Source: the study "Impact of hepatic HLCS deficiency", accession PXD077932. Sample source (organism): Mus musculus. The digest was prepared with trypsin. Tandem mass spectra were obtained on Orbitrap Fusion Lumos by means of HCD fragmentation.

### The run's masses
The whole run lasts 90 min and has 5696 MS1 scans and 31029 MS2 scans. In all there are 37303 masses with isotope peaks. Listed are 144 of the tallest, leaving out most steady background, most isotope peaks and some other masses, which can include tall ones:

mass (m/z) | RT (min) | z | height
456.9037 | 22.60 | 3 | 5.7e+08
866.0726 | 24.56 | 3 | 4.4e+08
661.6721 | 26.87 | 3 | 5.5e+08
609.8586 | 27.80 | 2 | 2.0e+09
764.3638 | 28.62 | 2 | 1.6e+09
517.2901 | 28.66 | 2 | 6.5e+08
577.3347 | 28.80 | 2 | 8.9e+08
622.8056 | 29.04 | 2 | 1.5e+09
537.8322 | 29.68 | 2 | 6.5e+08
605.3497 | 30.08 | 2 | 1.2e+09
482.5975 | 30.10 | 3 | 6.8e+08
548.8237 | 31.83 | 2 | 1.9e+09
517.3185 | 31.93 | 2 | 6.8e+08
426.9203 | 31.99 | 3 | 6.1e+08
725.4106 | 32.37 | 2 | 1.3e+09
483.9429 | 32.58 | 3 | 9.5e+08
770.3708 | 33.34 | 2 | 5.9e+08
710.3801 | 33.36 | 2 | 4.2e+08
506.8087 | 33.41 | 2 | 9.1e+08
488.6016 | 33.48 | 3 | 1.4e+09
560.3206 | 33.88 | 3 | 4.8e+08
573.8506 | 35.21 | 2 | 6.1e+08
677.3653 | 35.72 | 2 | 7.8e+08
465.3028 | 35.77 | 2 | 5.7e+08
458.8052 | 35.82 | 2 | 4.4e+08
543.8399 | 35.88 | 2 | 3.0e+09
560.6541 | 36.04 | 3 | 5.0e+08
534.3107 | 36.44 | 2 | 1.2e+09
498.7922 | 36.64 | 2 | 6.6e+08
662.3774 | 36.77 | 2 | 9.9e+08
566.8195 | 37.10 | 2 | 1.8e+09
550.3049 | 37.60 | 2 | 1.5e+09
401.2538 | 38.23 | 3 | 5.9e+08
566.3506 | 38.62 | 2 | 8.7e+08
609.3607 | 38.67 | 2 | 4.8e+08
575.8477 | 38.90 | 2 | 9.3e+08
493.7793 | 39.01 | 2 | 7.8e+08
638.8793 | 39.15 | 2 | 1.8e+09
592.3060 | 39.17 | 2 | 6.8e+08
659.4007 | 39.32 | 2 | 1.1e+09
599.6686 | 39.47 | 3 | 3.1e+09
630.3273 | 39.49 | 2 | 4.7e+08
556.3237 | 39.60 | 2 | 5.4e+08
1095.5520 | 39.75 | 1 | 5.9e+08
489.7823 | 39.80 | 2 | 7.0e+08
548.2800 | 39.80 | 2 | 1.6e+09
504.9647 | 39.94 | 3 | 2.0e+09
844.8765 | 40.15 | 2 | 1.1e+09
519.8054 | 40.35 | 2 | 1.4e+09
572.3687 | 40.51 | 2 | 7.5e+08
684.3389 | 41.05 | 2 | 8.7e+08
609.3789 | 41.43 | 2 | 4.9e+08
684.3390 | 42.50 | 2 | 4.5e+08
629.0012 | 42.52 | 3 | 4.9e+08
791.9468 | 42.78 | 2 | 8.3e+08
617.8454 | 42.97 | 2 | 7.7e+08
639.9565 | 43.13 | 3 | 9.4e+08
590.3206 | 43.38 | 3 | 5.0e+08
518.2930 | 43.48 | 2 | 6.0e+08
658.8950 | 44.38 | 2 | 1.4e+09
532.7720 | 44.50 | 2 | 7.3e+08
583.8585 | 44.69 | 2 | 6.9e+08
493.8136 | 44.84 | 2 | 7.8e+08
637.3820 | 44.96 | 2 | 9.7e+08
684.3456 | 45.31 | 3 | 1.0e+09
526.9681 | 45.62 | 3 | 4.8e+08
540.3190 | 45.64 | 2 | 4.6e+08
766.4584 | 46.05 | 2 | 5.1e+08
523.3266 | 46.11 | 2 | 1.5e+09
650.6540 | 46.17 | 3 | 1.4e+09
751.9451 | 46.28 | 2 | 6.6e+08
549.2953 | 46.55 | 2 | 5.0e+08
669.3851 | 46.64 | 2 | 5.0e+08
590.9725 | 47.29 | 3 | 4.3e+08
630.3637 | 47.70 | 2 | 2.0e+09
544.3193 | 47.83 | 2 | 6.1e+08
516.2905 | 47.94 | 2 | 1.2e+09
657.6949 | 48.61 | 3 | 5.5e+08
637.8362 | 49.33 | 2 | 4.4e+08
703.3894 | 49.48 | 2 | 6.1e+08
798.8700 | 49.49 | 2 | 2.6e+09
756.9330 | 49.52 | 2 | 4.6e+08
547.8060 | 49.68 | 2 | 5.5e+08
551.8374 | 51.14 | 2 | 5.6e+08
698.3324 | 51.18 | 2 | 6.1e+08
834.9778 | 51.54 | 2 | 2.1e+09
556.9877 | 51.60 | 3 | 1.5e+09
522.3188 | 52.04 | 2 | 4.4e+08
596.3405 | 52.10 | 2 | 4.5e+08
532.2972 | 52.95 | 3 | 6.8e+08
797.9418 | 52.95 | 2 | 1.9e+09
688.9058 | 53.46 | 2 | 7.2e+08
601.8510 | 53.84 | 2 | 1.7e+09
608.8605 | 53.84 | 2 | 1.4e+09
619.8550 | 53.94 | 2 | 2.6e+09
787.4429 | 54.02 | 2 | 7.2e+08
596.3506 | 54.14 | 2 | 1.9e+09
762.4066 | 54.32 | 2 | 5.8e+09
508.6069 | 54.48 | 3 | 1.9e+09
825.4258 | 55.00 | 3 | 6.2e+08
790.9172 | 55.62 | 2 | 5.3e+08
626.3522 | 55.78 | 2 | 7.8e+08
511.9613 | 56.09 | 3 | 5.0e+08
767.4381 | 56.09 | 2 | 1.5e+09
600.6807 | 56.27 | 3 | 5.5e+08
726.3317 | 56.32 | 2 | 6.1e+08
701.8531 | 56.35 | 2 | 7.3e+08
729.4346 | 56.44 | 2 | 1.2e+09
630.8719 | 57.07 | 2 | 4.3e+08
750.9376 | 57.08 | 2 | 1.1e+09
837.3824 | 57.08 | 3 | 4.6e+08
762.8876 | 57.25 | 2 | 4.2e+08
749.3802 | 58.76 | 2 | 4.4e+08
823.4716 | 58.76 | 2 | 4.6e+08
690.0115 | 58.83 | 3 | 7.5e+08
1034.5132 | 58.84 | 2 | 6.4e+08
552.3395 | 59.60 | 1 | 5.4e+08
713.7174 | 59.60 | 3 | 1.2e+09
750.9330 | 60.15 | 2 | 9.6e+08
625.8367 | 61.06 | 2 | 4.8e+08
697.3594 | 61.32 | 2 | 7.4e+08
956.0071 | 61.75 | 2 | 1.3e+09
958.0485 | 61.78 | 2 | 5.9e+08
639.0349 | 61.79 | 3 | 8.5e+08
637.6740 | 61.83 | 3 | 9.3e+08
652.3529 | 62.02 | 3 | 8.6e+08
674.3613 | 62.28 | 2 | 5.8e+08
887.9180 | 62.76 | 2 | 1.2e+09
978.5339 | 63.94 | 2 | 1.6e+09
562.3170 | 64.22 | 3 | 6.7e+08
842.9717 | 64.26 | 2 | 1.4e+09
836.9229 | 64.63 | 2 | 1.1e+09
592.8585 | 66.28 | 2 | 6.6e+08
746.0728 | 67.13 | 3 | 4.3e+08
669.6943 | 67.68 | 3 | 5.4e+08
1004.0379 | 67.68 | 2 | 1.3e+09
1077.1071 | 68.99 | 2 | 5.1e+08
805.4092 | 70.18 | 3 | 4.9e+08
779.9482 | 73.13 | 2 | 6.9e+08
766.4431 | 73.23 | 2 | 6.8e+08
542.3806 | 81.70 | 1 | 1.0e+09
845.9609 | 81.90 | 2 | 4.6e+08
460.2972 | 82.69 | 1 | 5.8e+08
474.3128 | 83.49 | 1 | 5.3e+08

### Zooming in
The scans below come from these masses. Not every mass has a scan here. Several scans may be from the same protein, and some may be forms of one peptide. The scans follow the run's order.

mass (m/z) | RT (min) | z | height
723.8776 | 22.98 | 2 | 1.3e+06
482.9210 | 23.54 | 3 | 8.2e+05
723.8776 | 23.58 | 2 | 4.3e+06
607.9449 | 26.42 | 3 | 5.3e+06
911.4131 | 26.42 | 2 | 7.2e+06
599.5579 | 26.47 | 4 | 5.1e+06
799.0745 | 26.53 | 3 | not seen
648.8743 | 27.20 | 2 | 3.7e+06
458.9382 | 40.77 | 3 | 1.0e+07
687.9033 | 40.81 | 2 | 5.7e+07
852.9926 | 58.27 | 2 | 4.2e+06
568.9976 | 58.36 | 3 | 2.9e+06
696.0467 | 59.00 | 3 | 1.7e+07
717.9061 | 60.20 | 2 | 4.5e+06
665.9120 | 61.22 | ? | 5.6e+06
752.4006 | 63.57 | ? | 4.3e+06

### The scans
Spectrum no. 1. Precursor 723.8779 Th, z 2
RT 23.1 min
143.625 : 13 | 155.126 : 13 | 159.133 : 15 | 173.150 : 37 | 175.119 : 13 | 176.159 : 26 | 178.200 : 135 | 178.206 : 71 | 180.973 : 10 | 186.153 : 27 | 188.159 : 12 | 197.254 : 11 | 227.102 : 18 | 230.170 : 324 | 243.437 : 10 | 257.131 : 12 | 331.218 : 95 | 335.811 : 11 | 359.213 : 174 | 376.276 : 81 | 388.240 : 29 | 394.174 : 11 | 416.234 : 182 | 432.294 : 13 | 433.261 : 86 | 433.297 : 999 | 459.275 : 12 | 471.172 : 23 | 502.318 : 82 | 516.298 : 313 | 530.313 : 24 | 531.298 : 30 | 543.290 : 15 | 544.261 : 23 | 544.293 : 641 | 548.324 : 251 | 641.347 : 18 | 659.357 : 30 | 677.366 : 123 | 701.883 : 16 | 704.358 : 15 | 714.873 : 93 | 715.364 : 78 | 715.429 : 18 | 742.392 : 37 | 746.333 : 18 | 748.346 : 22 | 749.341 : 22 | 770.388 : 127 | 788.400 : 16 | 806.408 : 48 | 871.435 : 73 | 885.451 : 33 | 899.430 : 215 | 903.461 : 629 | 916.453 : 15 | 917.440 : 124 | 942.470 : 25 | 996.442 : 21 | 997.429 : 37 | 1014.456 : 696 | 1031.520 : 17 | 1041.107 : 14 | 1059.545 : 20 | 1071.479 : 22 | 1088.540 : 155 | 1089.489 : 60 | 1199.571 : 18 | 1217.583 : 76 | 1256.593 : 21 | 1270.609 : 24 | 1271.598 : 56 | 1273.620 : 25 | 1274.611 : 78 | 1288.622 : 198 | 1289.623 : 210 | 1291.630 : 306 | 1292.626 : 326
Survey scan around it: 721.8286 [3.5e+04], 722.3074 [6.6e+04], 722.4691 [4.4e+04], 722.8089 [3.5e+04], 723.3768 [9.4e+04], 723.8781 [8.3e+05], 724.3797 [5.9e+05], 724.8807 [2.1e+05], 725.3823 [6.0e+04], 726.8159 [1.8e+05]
Suggested sequence: [TMT6plex]-EGQPEEDGK[TMT6plex] 0.99
Protein: High mobility group nucleosome-binding domain-containing protein 5 (Hmgn5, Q9JL35)
What each peak is: 433.297 -> y2, 1014.456 -> b7, 544.293 -> b3, 903.461 -> y6, 230.170 -> tag ion, 516.298 -> a3, 548.324 -> y3, 899.430 -> b6, 416.234 -> b2, 359.213 -> b1, 1088.540 -> y8, 770.388 -> b5, 677.366 -> y4, 331.218 -> a1, 714.873 -> precursor-H2O^2, 376.276 -> y1, 715.364 -> precursor-NH3^2, 871.435 -> a6, 806.408 -> y5, 742.392 -> a5, 997.429 -> b7-NH3, 885.451 -> y6-H2O, 531.298 -> y3-NH3, 659.357 -> y4-H2O, 388.240 -> a2, 530.313 -> y3-H2O, 471.172 -> internal-PEED, 1071.479 -> b8, 996.442 -> b7-H2O, 641.347 -> b4, 227.102 -> internal-PE, 1031.520 -> y7, 788.400 -> y5-H2O

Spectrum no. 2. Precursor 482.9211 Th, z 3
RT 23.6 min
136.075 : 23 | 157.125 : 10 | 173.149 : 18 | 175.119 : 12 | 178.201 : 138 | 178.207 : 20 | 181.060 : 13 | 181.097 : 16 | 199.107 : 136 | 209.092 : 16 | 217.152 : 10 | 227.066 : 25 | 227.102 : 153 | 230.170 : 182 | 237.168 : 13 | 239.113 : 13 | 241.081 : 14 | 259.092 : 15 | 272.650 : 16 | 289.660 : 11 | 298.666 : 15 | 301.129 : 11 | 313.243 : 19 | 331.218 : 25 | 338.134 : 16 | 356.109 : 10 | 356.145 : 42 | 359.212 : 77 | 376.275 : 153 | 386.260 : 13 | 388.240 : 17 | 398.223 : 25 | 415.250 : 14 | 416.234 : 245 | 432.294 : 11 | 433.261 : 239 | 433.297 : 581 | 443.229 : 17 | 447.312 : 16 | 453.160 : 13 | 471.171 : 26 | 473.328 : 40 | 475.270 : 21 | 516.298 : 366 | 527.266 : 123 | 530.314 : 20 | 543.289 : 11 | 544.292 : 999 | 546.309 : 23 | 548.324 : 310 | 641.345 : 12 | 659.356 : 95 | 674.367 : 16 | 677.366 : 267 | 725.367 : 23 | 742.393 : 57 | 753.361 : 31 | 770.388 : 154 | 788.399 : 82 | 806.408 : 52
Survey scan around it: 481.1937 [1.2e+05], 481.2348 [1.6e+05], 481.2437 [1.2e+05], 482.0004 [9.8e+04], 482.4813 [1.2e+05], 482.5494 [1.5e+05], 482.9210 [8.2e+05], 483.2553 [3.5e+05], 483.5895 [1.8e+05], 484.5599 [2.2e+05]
The same neutral mass as scan 1, in a different charge state and at about the same time. Recurring here: scan 1's b3, b4, b5, y1, y2, y3, y4 and y5.
Suggested sequence: [TMT6plex]-EGQPEEDGK[TMT6plex] 0.99
Protein: High mobility group nucleosome-binding domain-containing protein 5 (Hmgn5, Q9JL35)
What each peak is: 544.292 -> b3, 433.297 -> y2, 516.298 -> a3, 548.324 -> y3, 677.366 -> y4, 416.234 -> b2, 230.170 -> tag ion, 770.388 -> b5, 227.102 -> internal-PE, 376.275 -> y1, 199.107 -> internal-PE-CO, 527.266 -> b3-NH3, 659.356 -> y4-H2O, 788.399 -> y5-H2O, 359.212 -> b1, 742.393 -> a5, 806.408 -> y5, 356.145 -> internal-PEE, 753.361 -> b5-NH3, 471.171 -> internal-PEED, 331.218 -> a1, 398.223 -> b2-H2O, 530.314 -> y3-H2O, 443.229 -> y6-H2O^2, 388.240 -> a2, 338.134 -> internal-PEE-H2O, 209.092 -> internal-PE-H2O, 259.092 -> internal-EE, 241.081 -> internal-EE-H2O, 641.345 -> b4, 217.152 -> y2^2

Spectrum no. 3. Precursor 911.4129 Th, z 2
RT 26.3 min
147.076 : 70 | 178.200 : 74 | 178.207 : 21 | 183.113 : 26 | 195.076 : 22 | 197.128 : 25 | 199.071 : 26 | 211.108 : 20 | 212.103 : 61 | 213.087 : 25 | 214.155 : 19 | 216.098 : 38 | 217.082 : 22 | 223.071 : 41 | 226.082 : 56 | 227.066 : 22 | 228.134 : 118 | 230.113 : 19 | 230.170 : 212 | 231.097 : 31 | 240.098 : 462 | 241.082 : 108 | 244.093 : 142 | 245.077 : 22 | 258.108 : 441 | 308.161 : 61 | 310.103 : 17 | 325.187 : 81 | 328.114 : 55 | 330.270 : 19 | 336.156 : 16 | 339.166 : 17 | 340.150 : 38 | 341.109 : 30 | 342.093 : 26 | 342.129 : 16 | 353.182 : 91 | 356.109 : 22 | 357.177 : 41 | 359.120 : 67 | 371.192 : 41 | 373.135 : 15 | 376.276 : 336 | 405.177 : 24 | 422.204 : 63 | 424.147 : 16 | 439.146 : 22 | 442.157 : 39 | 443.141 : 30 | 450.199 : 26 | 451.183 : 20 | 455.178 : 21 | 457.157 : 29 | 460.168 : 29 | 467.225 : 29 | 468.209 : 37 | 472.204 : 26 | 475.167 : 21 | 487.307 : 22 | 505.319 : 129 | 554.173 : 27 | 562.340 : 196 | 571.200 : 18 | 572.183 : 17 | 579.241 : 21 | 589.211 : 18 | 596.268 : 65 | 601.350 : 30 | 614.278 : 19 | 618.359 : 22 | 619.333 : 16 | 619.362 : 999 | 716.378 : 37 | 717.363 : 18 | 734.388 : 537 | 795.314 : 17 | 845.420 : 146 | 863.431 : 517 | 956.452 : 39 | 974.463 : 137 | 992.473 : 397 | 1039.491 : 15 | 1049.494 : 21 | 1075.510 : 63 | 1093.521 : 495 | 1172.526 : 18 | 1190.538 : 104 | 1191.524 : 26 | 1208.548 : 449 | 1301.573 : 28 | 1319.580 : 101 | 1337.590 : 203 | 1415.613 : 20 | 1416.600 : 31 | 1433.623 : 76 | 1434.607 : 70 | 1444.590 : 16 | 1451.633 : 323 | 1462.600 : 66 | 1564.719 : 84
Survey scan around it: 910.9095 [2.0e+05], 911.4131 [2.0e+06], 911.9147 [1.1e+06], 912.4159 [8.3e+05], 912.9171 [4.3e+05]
Suggested sequence: EQINEDTEEDGGEK[TMT6plex] 0.99
Protein: High mobility group nucleosome-binding domain-containing protein 5 (Hmgn5, Q9JL35)
What each peak is: 619.362 -> y4, 734.388 -> y5, 863.431 -> y6, 1093.521 -> y8, 240.098 -> b2-H2O, 1208.548 -> y9, 258.108 -> b2, 992.473 -> y7, 376.276 -> y1, 1451.633 -> y11, 230.170 -> tag ion, 1337.590 -> y10, 562.340 -> y3, 845.420 -> y6-H2O, 244.093 -> internal-NE, 974.463 -> y7-H2O, 505.319 -> y2, 228.134 -> internal-IN, 241.082 -> b2-NH3, 1190.538 -> y9-H2O, 1319.580 -> y10-H2O, 353.182 -> b3-H2O, 1564.719 -> y12, 1433.623 -> y11-H2O, 1434.607 -> y11-NH3, 359.120 -> internal-NED, 596.268 -> b5-H2O, 1075.510 -> y8-H2O, 226.082 -> internal-NE-H2O, 357.177 -> internal-INE, 371.192 -> b3, 216.098 -> internal-NE-CO, 468.209 -> b4-NH3, 716.378 -> y5-H2O, 231.097 -> internal-TE, 341.109 -> internal-NED-H2O, 601.350 -> y4-H2O, 460.168 -> internal-NEDT, 467.225 -> b4-H2O, 472.204 -> internal-INED, 199.071 -> internal-DT-H2O, 1191.524 -> y9-NH3, 213.087 -> internal-TE-H2O, 487.307 -> y2-H2O, 217.082 -> internal-DT, 245.077 -> internal-ED, 227.066 -> internal-ED-H2O, 475.167 -> internal-EDTE, 230.113 -> a2, 614.278 -> b5, 717.363 -> y5-NH3, 339.166 -> internal-INE-H2O

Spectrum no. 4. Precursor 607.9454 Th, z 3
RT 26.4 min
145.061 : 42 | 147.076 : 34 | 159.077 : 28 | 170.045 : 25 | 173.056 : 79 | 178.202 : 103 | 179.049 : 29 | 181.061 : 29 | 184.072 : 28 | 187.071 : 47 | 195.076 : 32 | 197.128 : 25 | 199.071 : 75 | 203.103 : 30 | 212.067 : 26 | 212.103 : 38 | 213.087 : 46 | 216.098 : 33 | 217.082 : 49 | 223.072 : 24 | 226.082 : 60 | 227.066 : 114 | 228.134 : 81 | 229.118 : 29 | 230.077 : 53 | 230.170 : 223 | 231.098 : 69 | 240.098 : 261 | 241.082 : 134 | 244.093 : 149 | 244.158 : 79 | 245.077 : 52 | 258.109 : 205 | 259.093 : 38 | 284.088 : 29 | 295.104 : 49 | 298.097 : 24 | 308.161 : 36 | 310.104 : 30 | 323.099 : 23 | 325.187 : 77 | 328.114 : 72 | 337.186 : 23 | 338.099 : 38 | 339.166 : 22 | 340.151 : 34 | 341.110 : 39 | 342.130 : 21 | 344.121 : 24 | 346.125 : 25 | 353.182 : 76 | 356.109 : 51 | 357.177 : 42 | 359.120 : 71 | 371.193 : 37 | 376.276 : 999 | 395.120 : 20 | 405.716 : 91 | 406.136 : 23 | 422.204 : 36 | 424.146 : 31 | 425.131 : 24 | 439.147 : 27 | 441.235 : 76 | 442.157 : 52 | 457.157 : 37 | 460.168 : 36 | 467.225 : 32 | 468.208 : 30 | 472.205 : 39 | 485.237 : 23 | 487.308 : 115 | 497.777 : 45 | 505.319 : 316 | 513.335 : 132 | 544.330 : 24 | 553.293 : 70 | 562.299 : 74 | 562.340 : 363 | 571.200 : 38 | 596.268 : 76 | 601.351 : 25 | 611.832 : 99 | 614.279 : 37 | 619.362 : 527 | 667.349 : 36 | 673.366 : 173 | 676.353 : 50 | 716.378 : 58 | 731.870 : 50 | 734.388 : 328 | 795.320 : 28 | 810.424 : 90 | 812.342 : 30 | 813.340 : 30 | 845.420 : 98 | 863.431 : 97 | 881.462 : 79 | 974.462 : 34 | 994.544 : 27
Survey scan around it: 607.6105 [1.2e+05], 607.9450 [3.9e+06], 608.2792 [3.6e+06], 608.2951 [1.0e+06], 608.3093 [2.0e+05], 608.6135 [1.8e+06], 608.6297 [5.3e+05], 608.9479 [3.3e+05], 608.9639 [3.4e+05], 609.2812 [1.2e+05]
The same neutral mass as scan 3, in a different charge state and at about the same time. Recurring here: that scan's b3, b5, y1, y2, y3, y4, y5 and y6.
Suggested sequence: EQINEDTEEDGGEK[TMT6plex] 0.99
Protein: High mobility group nucleosome-binding domain-containing protein 5 (Hmgn5, Q9JL35)
What each peak is: 376.276 -> y1, 619.362 -> y4, 562.340 -> y3, 734.388 -> y5, 505.319 -> y2, 240.098 -> b2-H2O, 230.170 -> tag ion, 258.109 -> b2, 244.093 -> internal-NE, 241.082 -> b2-NH3, 487.308 -> y2-H2O, 227.066 -> internal-ED-H2O, 845.420 -> y6-H2O, 863.431 -> y6, 228.134 -> internal-IN, 244.158 -> y2-H2O^2, 173.056 -> internal-DG, 353.182 -> b3-H2O, 596.268 -> b5-H2O, 199.071 -> internal-DT-H2O, 328.114 -> internal-EDT-H2O, 359.120 -> internal-NED, 231.098 -> internal-TE, 226.082 -> internal-NE-H2O, 716.378 -> y5-H2O, 230.077 -> internal-DGG, 245.077 -> internal-ED, 217.082 -> internal-DT, 187.071 -> internal-GE, 213.087 -> internal-TE-H2O, 357.177 -> internal-INE, 145.061 -> internal-DG-CO, 341.110 -> internal-NED-H2O, 472.205 -> internal-INED, 259.093 -> internal-EE, 371.193 -> b3, 614.279 -> b5, 460.168 -> internal-NEDT, 974.462 -> y7-H2O, 216.098 -> internal-NE-CO, 467.225 -> b4-H2O, 203.103 -> internal-TE-CO, 468.208 -> b4-NH3, 813.340 -> b7-H2O+i, 812.342 -> b7-H2O, 159.077 -> internal-GE-CO, 346.125 -> internal-EDT, 601.351 -> y4-H2O, 544.330 -> y3-H2O, 485.237 -> b4, 339.166 -> internal-INE-H2O

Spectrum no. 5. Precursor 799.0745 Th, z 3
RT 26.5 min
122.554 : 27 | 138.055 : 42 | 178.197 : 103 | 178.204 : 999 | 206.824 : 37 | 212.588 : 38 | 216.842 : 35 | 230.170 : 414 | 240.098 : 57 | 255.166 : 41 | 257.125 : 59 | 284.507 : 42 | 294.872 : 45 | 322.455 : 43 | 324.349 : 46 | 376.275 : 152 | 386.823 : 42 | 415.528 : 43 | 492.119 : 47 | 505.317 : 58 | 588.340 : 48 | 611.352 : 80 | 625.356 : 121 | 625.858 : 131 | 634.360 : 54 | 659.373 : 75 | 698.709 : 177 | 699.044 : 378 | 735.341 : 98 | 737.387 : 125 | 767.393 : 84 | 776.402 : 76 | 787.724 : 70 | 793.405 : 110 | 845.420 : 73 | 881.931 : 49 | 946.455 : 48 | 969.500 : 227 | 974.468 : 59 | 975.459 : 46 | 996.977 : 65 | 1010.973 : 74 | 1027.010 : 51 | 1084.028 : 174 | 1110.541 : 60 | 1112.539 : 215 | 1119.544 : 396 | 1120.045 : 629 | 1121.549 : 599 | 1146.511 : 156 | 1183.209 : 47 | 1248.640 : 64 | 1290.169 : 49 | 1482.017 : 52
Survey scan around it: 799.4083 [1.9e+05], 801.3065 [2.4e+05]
Suggested sequence: GEDGK[TMT6plex]EEGDEK[TMT6plex]EEEK[TMT6plex] 0.90
Protein: High mobility group nucleosome-binding domain-containing protein 5 (Hmgn5, Q9JL35)
What each peak is: 230.170 -> tag ion, 699.044 -> y12^3+i, 698.709 -> y12^3, 1146.511 -> b9, 376.275 -> y1, 625.858 -> y6^2+i, 625.356 -> y6^2, 793.405 -> precursor-NH3^3, 767.393 -> y9-NH3^2, 845.420 -> b6, 974.468 -> b7, 505.317 -> y2, 634.360 -> y3

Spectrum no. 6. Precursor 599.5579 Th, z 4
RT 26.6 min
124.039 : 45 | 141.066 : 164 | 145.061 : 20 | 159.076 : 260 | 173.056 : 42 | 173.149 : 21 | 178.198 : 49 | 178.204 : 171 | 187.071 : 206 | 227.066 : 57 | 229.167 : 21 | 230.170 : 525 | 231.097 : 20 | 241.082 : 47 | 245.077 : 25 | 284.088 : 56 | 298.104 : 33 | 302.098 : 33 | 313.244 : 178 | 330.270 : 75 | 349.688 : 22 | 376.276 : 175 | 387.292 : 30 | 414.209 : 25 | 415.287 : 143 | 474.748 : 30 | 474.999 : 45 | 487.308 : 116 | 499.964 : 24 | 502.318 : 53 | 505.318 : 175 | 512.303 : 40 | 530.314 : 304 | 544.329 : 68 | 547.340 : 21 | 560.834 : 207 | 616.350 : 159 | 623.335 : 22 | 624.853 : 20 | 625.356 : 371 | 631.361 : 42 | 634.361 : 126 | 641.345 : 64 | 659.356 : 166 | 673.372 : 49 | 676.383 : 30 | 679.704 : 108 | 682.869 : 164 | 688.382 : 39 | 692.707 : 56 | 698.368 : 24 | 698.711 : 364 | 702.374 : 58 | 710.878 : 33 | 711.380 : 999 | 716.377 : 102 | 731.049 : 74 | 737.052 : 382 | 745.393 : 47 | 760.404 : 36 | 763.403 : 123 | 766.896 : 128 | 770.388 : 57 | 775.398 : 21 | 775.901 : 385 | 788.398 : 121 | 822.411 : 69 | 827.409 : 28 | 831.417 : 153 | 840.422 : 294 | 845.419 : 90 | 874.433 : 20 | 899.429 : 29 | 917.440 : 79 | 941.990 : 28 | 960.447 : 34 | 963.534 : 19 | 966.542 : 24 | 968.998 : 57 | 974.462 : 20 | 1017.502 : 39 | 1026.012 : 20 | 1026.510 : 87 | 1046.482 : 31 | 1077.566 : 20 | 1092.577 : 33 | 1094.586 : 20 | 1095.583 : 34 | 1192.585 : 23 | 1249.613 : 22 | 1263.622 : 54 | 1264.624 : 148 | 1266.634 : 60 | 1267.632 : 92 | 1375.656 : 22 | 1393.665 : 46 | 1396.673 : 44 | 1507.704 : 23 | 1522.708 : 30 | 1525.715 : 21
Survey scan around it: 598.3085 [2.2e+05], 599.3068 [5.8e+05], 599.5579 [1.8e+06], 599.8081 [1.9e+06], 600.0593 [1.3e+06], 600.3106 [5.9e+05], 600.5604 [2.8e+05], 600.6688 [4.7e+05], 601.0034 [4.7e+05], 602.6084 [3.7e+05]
The same neutral mass as scan 5, in a different charge state and at about the same time. The peaks in common include scan 5's b6, b7, y1, y2, y3, y6^2 and y12^3.
Suggested sequence: GEDGK[TMT6plex]EEGDEK[TMT6plex]EEEK[TMT6plex] 0.99
Protein: High mobility group nucleosome-binding domain-containing protein 5 (Hmgn5, Q9JL35)
What each peak is: 711.380 -> y8^2, 230.170 -> tag ion, 775.901 -> y9^2, 737.052 -> y13^3, 625.356 -> y6^2, 698.711 -> y12^3, 530.314 -> internal-DGK[TMT6plex], 840.422 -> y10^2, 159.076 -> a2, 560.834 -> y5^2, 187.071 -> b2, 376.276 -> y1, 505.318 -> y2, 659.356 -> internal-EDGK[TMT6plex], 682.869 -> y7^2, 616.350 -> y3-H2O, 831.417 -> y10-H2O^2, 415.287 -> internal-GK[TMT6plex], 766.896 -> y9-H2O^2, 634.361 -> y3, 763.403 -> y4, 487.308 -> y2-H2O, 679.704 -> y11^3, 716.377 -> b5, 845.419 -> b6, 544.329 -> internal-GK[TMT6plex]E, 702.374 -> y8-H2O^2, 227.066 -> internal-ED-H2O, 284.088 -> b3-H2O, 673.372 -> internal-GK[TMT6plex]EE, 745.393 -> y4-H2O, 173.056 -> internal-DG, 688.382 -> a5, 302.098 -> b3, 387.292 -> internal-GK[TMT6plex]-CO, 827.409 -> b6-H2O, 245.077 -> internal-ED, 414.209 -> b6-H2O^2, 698.368 -> b5-H2O, 349.688 -> b5-H2O^2, 974.462 -> b7, 145.061 -> internal-DG-CO

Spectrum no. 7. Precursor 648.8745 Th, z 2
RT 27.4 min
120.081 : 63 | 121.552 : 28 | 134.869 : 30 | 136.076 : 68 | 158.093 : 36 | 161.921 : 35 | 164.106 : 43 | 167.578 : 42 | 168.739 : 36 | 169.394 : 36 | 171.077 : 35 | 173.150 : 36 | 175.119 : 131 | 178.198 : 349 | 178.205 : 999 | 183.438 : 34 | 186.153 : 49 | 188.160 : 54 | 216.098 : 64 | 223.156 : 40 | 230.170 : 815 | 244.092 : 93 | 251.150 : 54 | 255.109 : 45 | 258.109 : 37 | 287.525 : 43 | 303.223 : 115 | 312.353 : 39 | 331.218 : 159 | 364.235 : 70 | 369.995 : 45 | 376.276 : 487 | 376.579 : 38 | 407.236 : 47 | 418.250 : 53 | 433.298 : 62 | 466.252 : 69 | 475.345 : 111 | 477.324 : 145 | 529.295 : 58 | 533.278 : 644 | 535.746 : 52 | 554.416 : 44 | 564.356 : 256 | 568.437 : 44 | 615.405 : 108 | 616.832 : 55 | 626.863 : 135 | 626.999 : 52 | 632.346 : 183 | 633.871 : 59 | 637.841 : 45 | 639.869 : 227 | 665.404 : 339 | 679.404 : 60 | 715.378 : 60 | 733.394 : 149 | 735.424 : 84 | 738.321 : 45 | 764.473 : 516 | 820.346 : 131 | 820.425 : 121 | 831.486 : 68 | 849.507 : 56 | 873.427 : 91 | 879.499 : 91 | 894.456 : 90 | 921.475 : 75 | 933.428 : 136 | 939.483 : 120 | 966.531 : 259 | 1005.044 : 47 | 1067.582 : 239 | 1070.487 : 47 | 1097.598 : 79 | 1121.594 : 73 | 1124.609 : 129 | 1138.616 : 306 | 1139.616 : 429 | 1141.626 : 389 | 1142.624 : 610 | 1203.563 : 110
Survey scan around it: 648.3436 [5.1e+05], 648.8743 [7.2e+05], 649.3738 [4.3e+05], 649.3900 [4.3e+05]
Suggested sequence: [TMT6plex]-TSDVTSTK[TMT6plex] 0.99
Protein: Probable ATP-dependent RNA helicase DDX6 (Ddx6, P54823)
What each peak is: 230.170 -> tag ion, 533.278 -> b3, 764.473 -> y5, 376.276 -> y1, 665.404 -> y4, 966.531 -> y7, 564.356 -> y3, 639.869 -> precursor-H2O^2, 632.346 -> b4, 331.218 -> b1, 733.394 -> b5, 477.324 -> y2, 820.425 -> b6, 303.223 -> a1, 879.499 -> y6, 921.475 -> b7, 715.378 -> b5-H2O, 418.250 -> b2

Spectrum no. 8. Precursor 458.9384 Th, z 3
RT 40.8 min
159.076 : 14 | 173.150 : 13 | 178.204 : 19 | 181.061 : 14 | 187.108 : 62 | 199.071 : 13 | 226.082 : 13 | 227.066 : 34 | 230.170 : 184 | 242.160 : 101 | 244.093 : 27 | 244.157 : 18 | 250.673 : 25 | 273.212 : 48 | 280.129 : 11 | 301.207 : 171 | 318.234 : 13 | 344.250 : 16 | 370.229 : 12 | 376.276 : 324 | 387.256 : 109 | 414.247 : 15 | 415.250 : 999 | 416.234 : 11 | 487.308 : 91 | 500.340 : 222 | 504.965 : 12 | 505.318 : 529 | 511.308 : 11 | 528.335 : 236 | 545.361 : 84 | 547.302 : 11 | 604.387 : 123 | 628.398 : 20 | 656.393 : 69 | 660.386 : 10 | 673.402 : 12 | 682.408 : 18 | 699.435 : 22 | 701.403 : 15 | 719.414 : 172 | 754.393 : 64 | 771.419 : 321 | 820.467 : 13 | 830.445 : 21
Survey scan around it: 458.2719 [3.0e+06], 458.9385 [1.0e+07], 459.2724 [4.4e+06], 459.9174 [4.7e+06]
Suggested sequence: [TMT6plex]-ANIQDVEK[TMT6plex] 0.99
Protein: High mobility group nucleosome-binding domain-containing protein 5 (Hmgn5, Q9JL35)
What each peak is: 415.250 -> b2, 505.318 -> y2, 376.276 -> y1, 771.419 -> b5, 528.335 -> b3, 500.340 -> a3, 230.170 -> tag ion, 719.414 -> y4, 301.207 -> b1, 604.387 -> y3, 387.256 -> a2, 487.308 -> y2-H2O, 656.393 -> b4, 754.393 -> b5-NH3, 273.212 -> a1, 244.093 -> internal-QD, 830.445 -> y5-NH3, 628.398 -> a4, 244.157 -> y2-H2O^2, 701.403 -> y4-H2O, 511.308 -> b3-NH3

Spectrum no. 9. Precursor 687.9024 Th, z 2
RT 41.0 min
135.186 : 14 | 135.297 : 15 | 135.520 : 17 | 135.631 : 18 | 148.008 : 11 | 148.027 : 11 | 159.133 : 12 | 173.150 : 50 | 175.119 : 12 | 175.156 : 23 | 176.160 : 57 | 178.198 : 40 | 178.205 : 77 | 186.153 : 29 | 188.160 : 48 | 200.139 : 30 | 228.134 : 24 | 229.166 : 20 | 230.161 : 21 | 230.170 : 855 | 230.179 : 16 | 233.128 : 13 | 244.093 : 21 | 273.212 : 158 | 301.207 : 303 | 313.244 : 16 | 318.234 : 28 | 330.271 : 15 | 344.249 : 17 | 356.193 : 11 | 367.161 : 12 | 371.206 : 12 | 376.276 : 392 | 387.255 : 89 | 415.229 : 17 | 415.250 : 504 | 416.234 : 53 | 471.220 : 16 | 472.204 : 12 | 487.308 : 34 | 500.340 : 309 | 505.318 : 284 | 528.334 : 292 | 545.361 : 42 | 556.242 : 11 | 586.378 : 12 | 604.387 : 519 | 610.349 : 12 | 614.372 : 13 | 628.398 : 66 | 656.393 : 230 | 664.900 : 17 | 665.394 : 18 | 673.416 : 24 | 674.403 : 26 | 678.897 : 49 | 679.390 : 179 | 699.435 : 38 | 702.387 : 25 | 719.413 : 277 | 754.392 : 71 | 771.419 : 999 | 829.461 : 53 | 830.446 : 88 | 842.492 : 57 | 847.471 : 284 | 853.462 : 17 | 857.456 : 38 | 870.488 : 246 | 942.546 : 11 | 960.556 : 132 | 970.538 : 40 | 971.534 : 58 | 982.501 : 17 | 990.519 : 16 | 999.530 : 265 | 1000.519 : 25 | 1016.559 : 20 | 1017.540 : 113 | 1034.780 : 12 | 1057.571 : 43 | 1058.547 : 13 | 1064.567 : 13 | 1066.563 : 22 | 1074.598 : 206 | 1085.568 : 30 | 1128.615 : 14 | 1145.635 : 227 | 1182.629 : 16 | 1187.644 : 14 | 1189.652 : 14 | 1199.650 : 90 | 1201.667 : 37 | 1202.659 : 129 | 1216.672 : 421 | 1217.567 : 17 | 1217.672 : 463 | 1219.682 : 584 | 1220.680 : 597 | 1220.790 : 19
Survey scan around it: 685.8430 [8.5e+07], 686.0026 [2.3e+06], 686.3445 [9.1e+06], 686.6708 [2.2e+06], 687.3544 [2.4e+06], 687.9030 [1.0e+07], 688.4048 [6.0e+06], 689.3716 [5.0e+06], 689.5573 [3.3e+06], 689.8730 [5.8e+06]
Same neutral mass as scan 8, in a different charge state and at about the same time. Shared peaks include that scan's b2, b3, b4, b5, y1, y2, y3 and y4.
Suggested sequence: [TMT6plex]-ANIQDVEK[TMT6plex] 0.99
Protein: High mobility group nucleosome-binding domain-containing protein 5 (Hmgn5, Q9JL35)
What each peak is: 771.419 -> b5, 230.170 -> tag ion, 604.387 -> y3, 415.250 -> b2, 376.276 -> y1, 500.340 -> a3, 301.207 -> b1, 528.334 -> b3, 505.318 -> y2, 847.471 -> y5, 719.413 -> y4, 999.530 -> b7, 870.488 -> b6, 656.393 -> b4, 1074.598 -> y7, 679.390 -> precursor-NH3^2, 273.212 -> a1, 960.556 -> y6, 387.255 -> a2, 830.446 -> y5-NH3, 754.392 -> b5-NH3, 628.398 -> a4, 971.534 -> a7, 842.492 -> a6, 829.461 -> y5-H2O, 678.897 -> precursor-H2O^2, 1057.571 -> y7-NH3, 487.308 -> y2-H2O, 200.139 -> internal-NI-CO, 702.387 -> y4-NH3, 228.134 -> internal-NI, 244.093 -> internal-QD, 853.462 -> b6-NH3, 982.501 -> b7-NH3, 471.220 -> internal-NIQD, 586.378 -> y3-H2O, 472.204 -> internal-QDVE, 942.546 -> y6-H2O, 356.193 -> internal-NIQ

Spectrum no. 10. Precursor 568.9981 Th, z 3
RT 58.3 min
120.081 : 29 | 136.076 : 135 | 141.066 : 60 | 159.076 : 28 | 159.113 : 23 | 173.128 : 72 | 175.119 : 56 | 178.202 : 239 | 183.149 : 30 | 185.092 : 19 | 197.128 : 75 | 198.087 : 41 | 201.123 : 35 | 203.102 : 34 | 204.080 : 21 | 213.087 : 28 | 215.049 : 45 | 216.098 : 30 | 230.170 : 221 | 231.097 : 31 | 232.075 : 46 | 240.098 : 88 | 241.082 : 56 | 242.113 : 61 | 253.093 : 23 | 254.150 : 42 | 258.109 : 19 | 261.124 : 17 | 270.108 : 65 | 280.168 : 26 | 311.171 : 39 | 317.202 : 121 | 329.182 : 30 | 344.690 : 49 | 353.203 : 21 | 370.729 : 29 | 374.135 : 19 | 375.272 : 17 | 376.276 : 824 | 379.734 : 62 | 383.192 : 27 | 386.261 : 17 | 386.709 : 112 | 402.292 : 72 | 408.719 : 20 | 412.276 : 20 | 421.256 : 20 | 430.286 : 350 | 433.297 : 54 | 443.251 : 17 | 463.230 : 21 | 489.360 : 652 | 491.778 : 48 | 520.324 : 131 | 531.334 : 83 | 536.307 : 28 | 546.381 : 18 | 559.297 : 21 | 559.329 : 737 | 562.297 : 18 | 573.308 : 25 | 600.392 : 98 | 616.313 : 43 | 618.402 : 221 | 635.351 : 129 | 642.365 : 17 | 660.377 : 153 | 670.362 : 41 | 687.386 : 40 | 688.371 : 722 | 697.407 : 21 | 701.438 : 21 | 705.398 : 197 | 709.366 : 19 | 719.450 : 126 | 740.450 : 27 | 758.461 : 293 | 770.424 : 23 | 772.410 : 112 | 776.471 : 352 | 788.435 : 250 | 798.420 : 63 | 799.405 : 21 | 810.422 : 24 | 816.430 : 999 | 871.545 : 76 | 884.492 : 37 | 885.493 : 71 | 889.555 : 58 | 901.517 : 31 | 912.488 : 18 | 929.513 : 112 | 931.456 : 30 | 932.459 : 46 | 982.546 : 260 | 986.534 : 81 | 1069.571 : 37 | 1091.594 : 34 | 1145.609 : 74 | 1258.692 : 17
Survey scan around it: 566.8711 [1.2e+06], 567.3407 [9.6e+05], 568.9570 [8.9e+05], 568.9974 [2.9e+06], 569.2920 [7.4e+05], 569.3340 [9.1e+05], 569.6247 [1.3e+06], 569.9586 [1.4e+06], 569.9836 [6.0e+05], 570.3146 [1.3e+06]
Suggested sequence: [TMT6plex]-SIEEQLGTEIK[TMT6plex] 0.99
Protein: Probable ATP-dependent RNA helicase DDX6 (Ddx6, P54823)
What each peak is: 816.430 -> b5, 376.276 -> y1, 559.329 -> b3, 688.371 -> b4, 489.360 -> y2, 776.471 -> y5, 430.286 -> b2, 758.461 -> y5-H2O, 788.435 -> a5, 230.170 -> tag ion, 618.402 -> y3, 660.377 -> a4, 719.450 -> y4, 317.202 -> b1, 929.513 -> b6, 600.392 -> y3-H2O, 240.098 -> internal-EQ-H2O, 531.334 -> a3, 986.534 -> b7, 871.545 -> y6-H2O, 402.292 -> a2, 798.420 -> b5-H2O, 379.734 -> y5-H2O^2, 141.066 -> internal-GT-H2O, 889.555 -> y6, 670.362 -> b4-H2O, 1069.571 -> b8-H2O, 203.102 -> internal-TE-CO, 901.517 -> a6, 231.097 -> internal-TE, 159.076 -> internal-GT, 213.087 -> internal-TE-H2O, 701.438 -> y4-H2O, 799.405 -> b5-NH3, 412.276 -> b2-H2O, 258.109 -> internal-EQ, 912.488 -> b6-NH3

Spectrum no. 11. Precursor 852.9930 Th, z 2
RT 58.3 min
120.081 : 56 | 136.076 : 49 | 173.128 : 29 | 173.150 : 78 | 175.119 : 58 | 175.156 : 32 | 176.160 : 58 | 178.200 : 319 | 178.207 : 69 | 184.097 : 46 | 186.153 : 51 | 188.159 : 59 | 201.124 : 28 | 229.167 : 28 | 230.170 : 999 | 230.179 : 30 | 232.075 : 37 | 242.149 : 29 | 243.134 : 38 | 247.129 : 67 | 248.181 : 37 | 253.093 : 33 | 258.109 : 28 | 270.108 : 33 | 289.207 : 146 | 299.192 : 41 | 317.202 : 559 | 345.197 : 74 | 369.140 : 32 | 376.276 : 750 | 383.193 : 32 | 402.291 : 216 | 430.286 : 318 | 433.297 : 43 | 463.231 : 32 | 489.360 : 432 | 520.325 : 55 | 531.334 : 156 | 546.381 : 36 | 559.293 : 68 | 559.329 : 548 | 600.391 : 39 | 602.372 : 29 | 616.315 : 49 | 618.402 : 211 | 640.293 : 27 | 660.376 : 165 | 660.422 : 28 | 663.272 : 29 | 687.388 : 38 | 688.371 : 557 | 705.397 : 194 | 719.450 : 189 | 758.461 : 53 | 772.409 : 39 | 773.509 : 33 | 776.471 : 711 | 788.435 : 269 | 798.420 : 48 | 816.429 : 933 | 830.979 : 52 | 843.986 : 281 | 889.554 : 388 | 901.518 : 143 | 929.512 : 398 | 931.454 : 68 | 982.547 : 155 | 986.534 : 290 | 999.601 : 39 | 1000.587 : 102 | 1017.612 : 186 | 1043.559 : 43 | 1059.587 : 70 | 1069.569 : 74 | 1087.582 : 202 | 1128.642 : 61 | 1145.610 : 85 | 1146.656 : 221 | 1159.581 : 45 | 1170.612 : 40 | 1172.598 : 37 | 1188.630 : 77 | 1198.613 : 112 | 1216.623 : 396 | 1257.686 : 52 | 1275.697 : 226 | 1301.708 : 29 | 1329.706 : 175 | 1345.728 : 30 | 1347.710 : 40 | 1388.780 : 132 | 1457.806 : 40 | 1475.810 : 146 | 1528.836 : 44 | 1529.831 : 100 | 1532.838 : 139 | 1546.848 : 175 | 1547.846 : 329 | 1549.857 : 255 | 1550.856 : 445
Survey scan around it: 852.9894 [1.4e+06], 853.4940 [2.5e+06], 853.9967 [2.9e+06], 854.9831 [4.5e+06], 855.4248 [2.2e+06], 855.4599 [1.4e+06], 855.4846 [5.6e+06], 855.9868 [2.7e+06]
The same neutral mass as scan 10, at another charge and at about the same time. The peaks in common include that scan's b6, b7, y1, y2, y3, y4, y5 and y6.
Suggested sequence: [TMT6plex]-SIEEQLGTEIK[TMT6plex] 0.99
Protein: Probable ATP-dependent RNA helicase DDX6 (Ddx6, P54823)
What each peak is: 230.170 -> tag ion, 816.429 -> b5, 376.276 -> y1, 776.471 -> y5, 317.202 -> b1, 688.371 -> b4, 559.329 -> b3, 489.360 -> y2, 929.512 -> b6, 1216.623 -> b9, 889.554 -> y6, 430.286 -> b2, 986.534 -> b7, 843.986 -> precursor-H2O^2, 788.435 -> a5, 1275.697 -> y9, 1146.656 -> y8, 402.291 -> a2, 618.402 -> y3, 1087.582 -> b8, 719.450 -> y4, 1017.612 -> y7, 1329.706 -> b10, 660.376 -> a4, 531.334 -> a3, 289.207 -> a1, 901.518 -> a6, 1388.780 -> y10, 1198.613 -> b9-H2O, 1000.587 -> y7-NH3, 1188.630 -> a9, 1069.569 -> b8-H2O, 1059.587 -> a8, 1128.642 -> y8-H2O, 758.461 -> y5-H2O, 1257.686 -> y9-H2O, 798.420 -> b5-H2O, 999.601 -> y7-H2O, 600.391 -> y3-H2O, 243.134 -> internal-IE, 242.149 -> internal-QL, 1301.708 -> a10, 258.109 -> internal-EQ

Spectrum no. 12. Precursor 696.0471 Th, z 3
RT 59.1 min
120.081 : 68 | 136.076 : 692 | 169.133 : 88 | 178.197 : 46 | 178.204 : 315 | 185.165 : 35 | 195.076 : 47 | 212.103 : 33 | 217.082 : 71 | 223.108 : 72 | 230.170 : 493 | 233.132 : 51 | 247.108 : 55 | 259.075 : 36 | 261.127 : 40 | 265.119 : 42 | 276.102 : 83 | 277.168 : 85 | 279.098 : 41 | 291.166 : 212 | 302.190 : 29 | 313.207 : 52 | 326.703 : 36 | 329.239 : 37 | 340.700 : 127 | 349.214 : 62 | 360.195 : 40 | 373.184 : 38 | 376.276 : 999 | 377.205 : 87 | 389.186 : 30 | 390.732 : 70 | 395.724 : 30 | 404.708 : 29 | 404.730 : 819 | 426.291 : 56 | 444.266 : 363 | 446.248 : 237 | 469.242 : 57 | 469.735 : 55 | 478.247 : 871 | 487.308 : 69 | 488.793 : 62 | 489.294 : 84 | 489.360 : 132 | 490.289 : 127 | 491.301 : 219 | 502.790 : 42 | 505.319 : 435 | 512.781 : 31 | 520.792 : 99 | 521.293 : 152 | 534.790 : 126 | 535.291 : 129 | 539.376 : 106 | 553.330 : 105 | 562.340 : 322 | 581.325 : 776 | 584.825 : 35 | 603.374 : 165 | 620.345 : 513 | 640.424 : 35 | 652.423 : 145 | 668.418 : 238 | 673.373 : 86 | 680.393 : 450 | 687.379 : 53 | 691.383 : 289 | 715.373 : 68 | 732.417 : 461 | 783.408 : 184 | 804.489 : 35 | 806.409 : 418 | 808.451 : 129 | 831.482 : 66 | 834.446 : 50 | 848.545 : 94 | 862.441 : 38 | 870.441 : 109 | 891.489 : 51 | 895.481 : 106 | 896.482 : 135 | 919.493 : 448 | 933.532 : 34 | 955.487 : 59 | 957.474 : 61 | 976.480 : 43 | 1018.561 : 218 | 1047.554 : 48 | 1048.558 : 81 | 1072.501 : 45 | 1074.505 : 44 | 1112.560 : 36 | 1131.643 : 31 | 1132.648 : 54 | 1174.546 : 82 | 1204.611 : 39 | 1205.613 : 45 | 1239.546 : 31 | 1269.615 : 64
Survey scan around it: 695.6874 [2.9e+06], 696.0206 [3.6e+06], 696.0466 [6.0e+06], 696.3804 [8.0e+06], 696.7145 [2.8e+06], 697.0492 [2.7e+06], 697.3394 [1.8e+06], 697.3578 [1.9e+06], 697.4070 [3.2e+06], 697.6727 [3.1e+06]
Suggested sequence: [TMT6plex]-VDHVQM[Oxidation]IVLDEADK[TMT6plex] 0.99
Protein: Probable ATP-dependent RNA helicase DDX6 (Ddx6, P54823)
What each peak is: 376.276 -> y1, 478.247 -> b6^2, 404.730 -> b5^2, 581.325 -> b3, 230.170 -> tag ion, 680.393 -> b4, 919.493 -> y6, 806.409 -> y5, 444.266 -> b2, 562.340 -> y3, 691.383 -> y4, 491.301 -> y2, 1018.561 -> y7, 291.166 -> b3^2, 808.451 -> b5, 535.291 -> b7^2+i, 340.700 -> b4^2, 534.790 -> b7^2, 870.441 -> y13-H2O^2, 553.330 -> a3, 673.373 -> y4-H2O, 276.102 -> internal-QM[Oxidation], 955.487 -> b6, 469.242 -> b6-H2O^2, 469.735 -> b6-NH3^2, 233.132 -> internal-M[Oxidation]I-CO, 891.489 -> b6-CH4SO, 261.127 -> internal-M[Oxidation]I, 360.195 -> internal-M[Oxidation]IV, 329.239 -> b1, 1131.643 -> y8, 395.724 -> b5-H2O^2, 389.186 -> internal-QM[Oxidation]I

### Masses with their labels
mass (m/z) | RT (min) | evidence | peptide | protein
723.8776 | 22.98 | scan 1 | [TMT6plex]-EGQPEEDGK[TMT6plex] | Hmgn5
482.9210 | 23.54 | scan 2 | [TMT6plex]-EGQPEEDGK[TMT6plex] | Hmgn5
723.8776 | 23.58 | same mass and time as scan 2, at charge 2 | [TMT6plex]-EGQPEEDGK[TMT6plex] | Hmgn5
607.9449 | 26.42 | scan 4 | EQINEDTEEDGGEK[TMT6plex] | Hmgn5
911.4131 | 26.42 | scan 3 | EQINEDTEEDGGEK[TMT6plex] | Hmgn5
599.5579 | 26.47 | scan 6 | GEDGK[TMT6plex]EEGDEK[TMT6plex]EEEK[TMT6plex] | Hmgn5
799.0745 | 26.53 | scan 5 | GEDGK[TMT6plex]EEGDEK[TMT6plex]EEEK[TMT6plex] | Hmgn5
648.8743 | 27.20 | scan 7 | [TMT6plex]-TSDVTSTK[TMT6plex] | Ddx6
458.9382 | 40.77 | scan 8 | [TMT6plex]-ANIQDVEK[TMT6plex] | Hmgn5
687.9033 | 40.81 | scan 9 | [TMT6plex]-ANIQDVEK[TMT6plex] | Hmgn5
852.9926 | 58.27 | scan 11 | [TMT6plex]-SIEEQLGTEIK[TMT6plex] | Ddx6
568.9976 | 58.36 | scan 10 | [TMT6plex]-SIEEQLGTEIK[TMT6plex] | Ddx6
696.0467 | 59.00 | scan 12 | [TMT6plex]-VDHVQM[Oxidation]IVLDEADK[TMT6plex] | Ddx6
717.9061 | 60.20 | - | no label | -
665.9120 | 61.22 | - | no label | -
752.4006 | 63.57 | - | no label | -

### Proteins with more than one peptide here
- Scans 1, 2, 3, 4, 5, 6, 8 and 9: 4 peptides of High mobility group nucleosome-binding domain-containing protein 5 (Hmgn5, Q9JL35). These scans cover residues 99-112, 127-134, 185-199 and 237-245 of its 406 residues.
- Scans 7, 10, 11 and 12: 3 peptides of Probable ATP-dependent RNA helicase DDX6 (Ddx6, P54823). These scans cover residues 87-94, 237-250 and 448-458 of its 483 residues.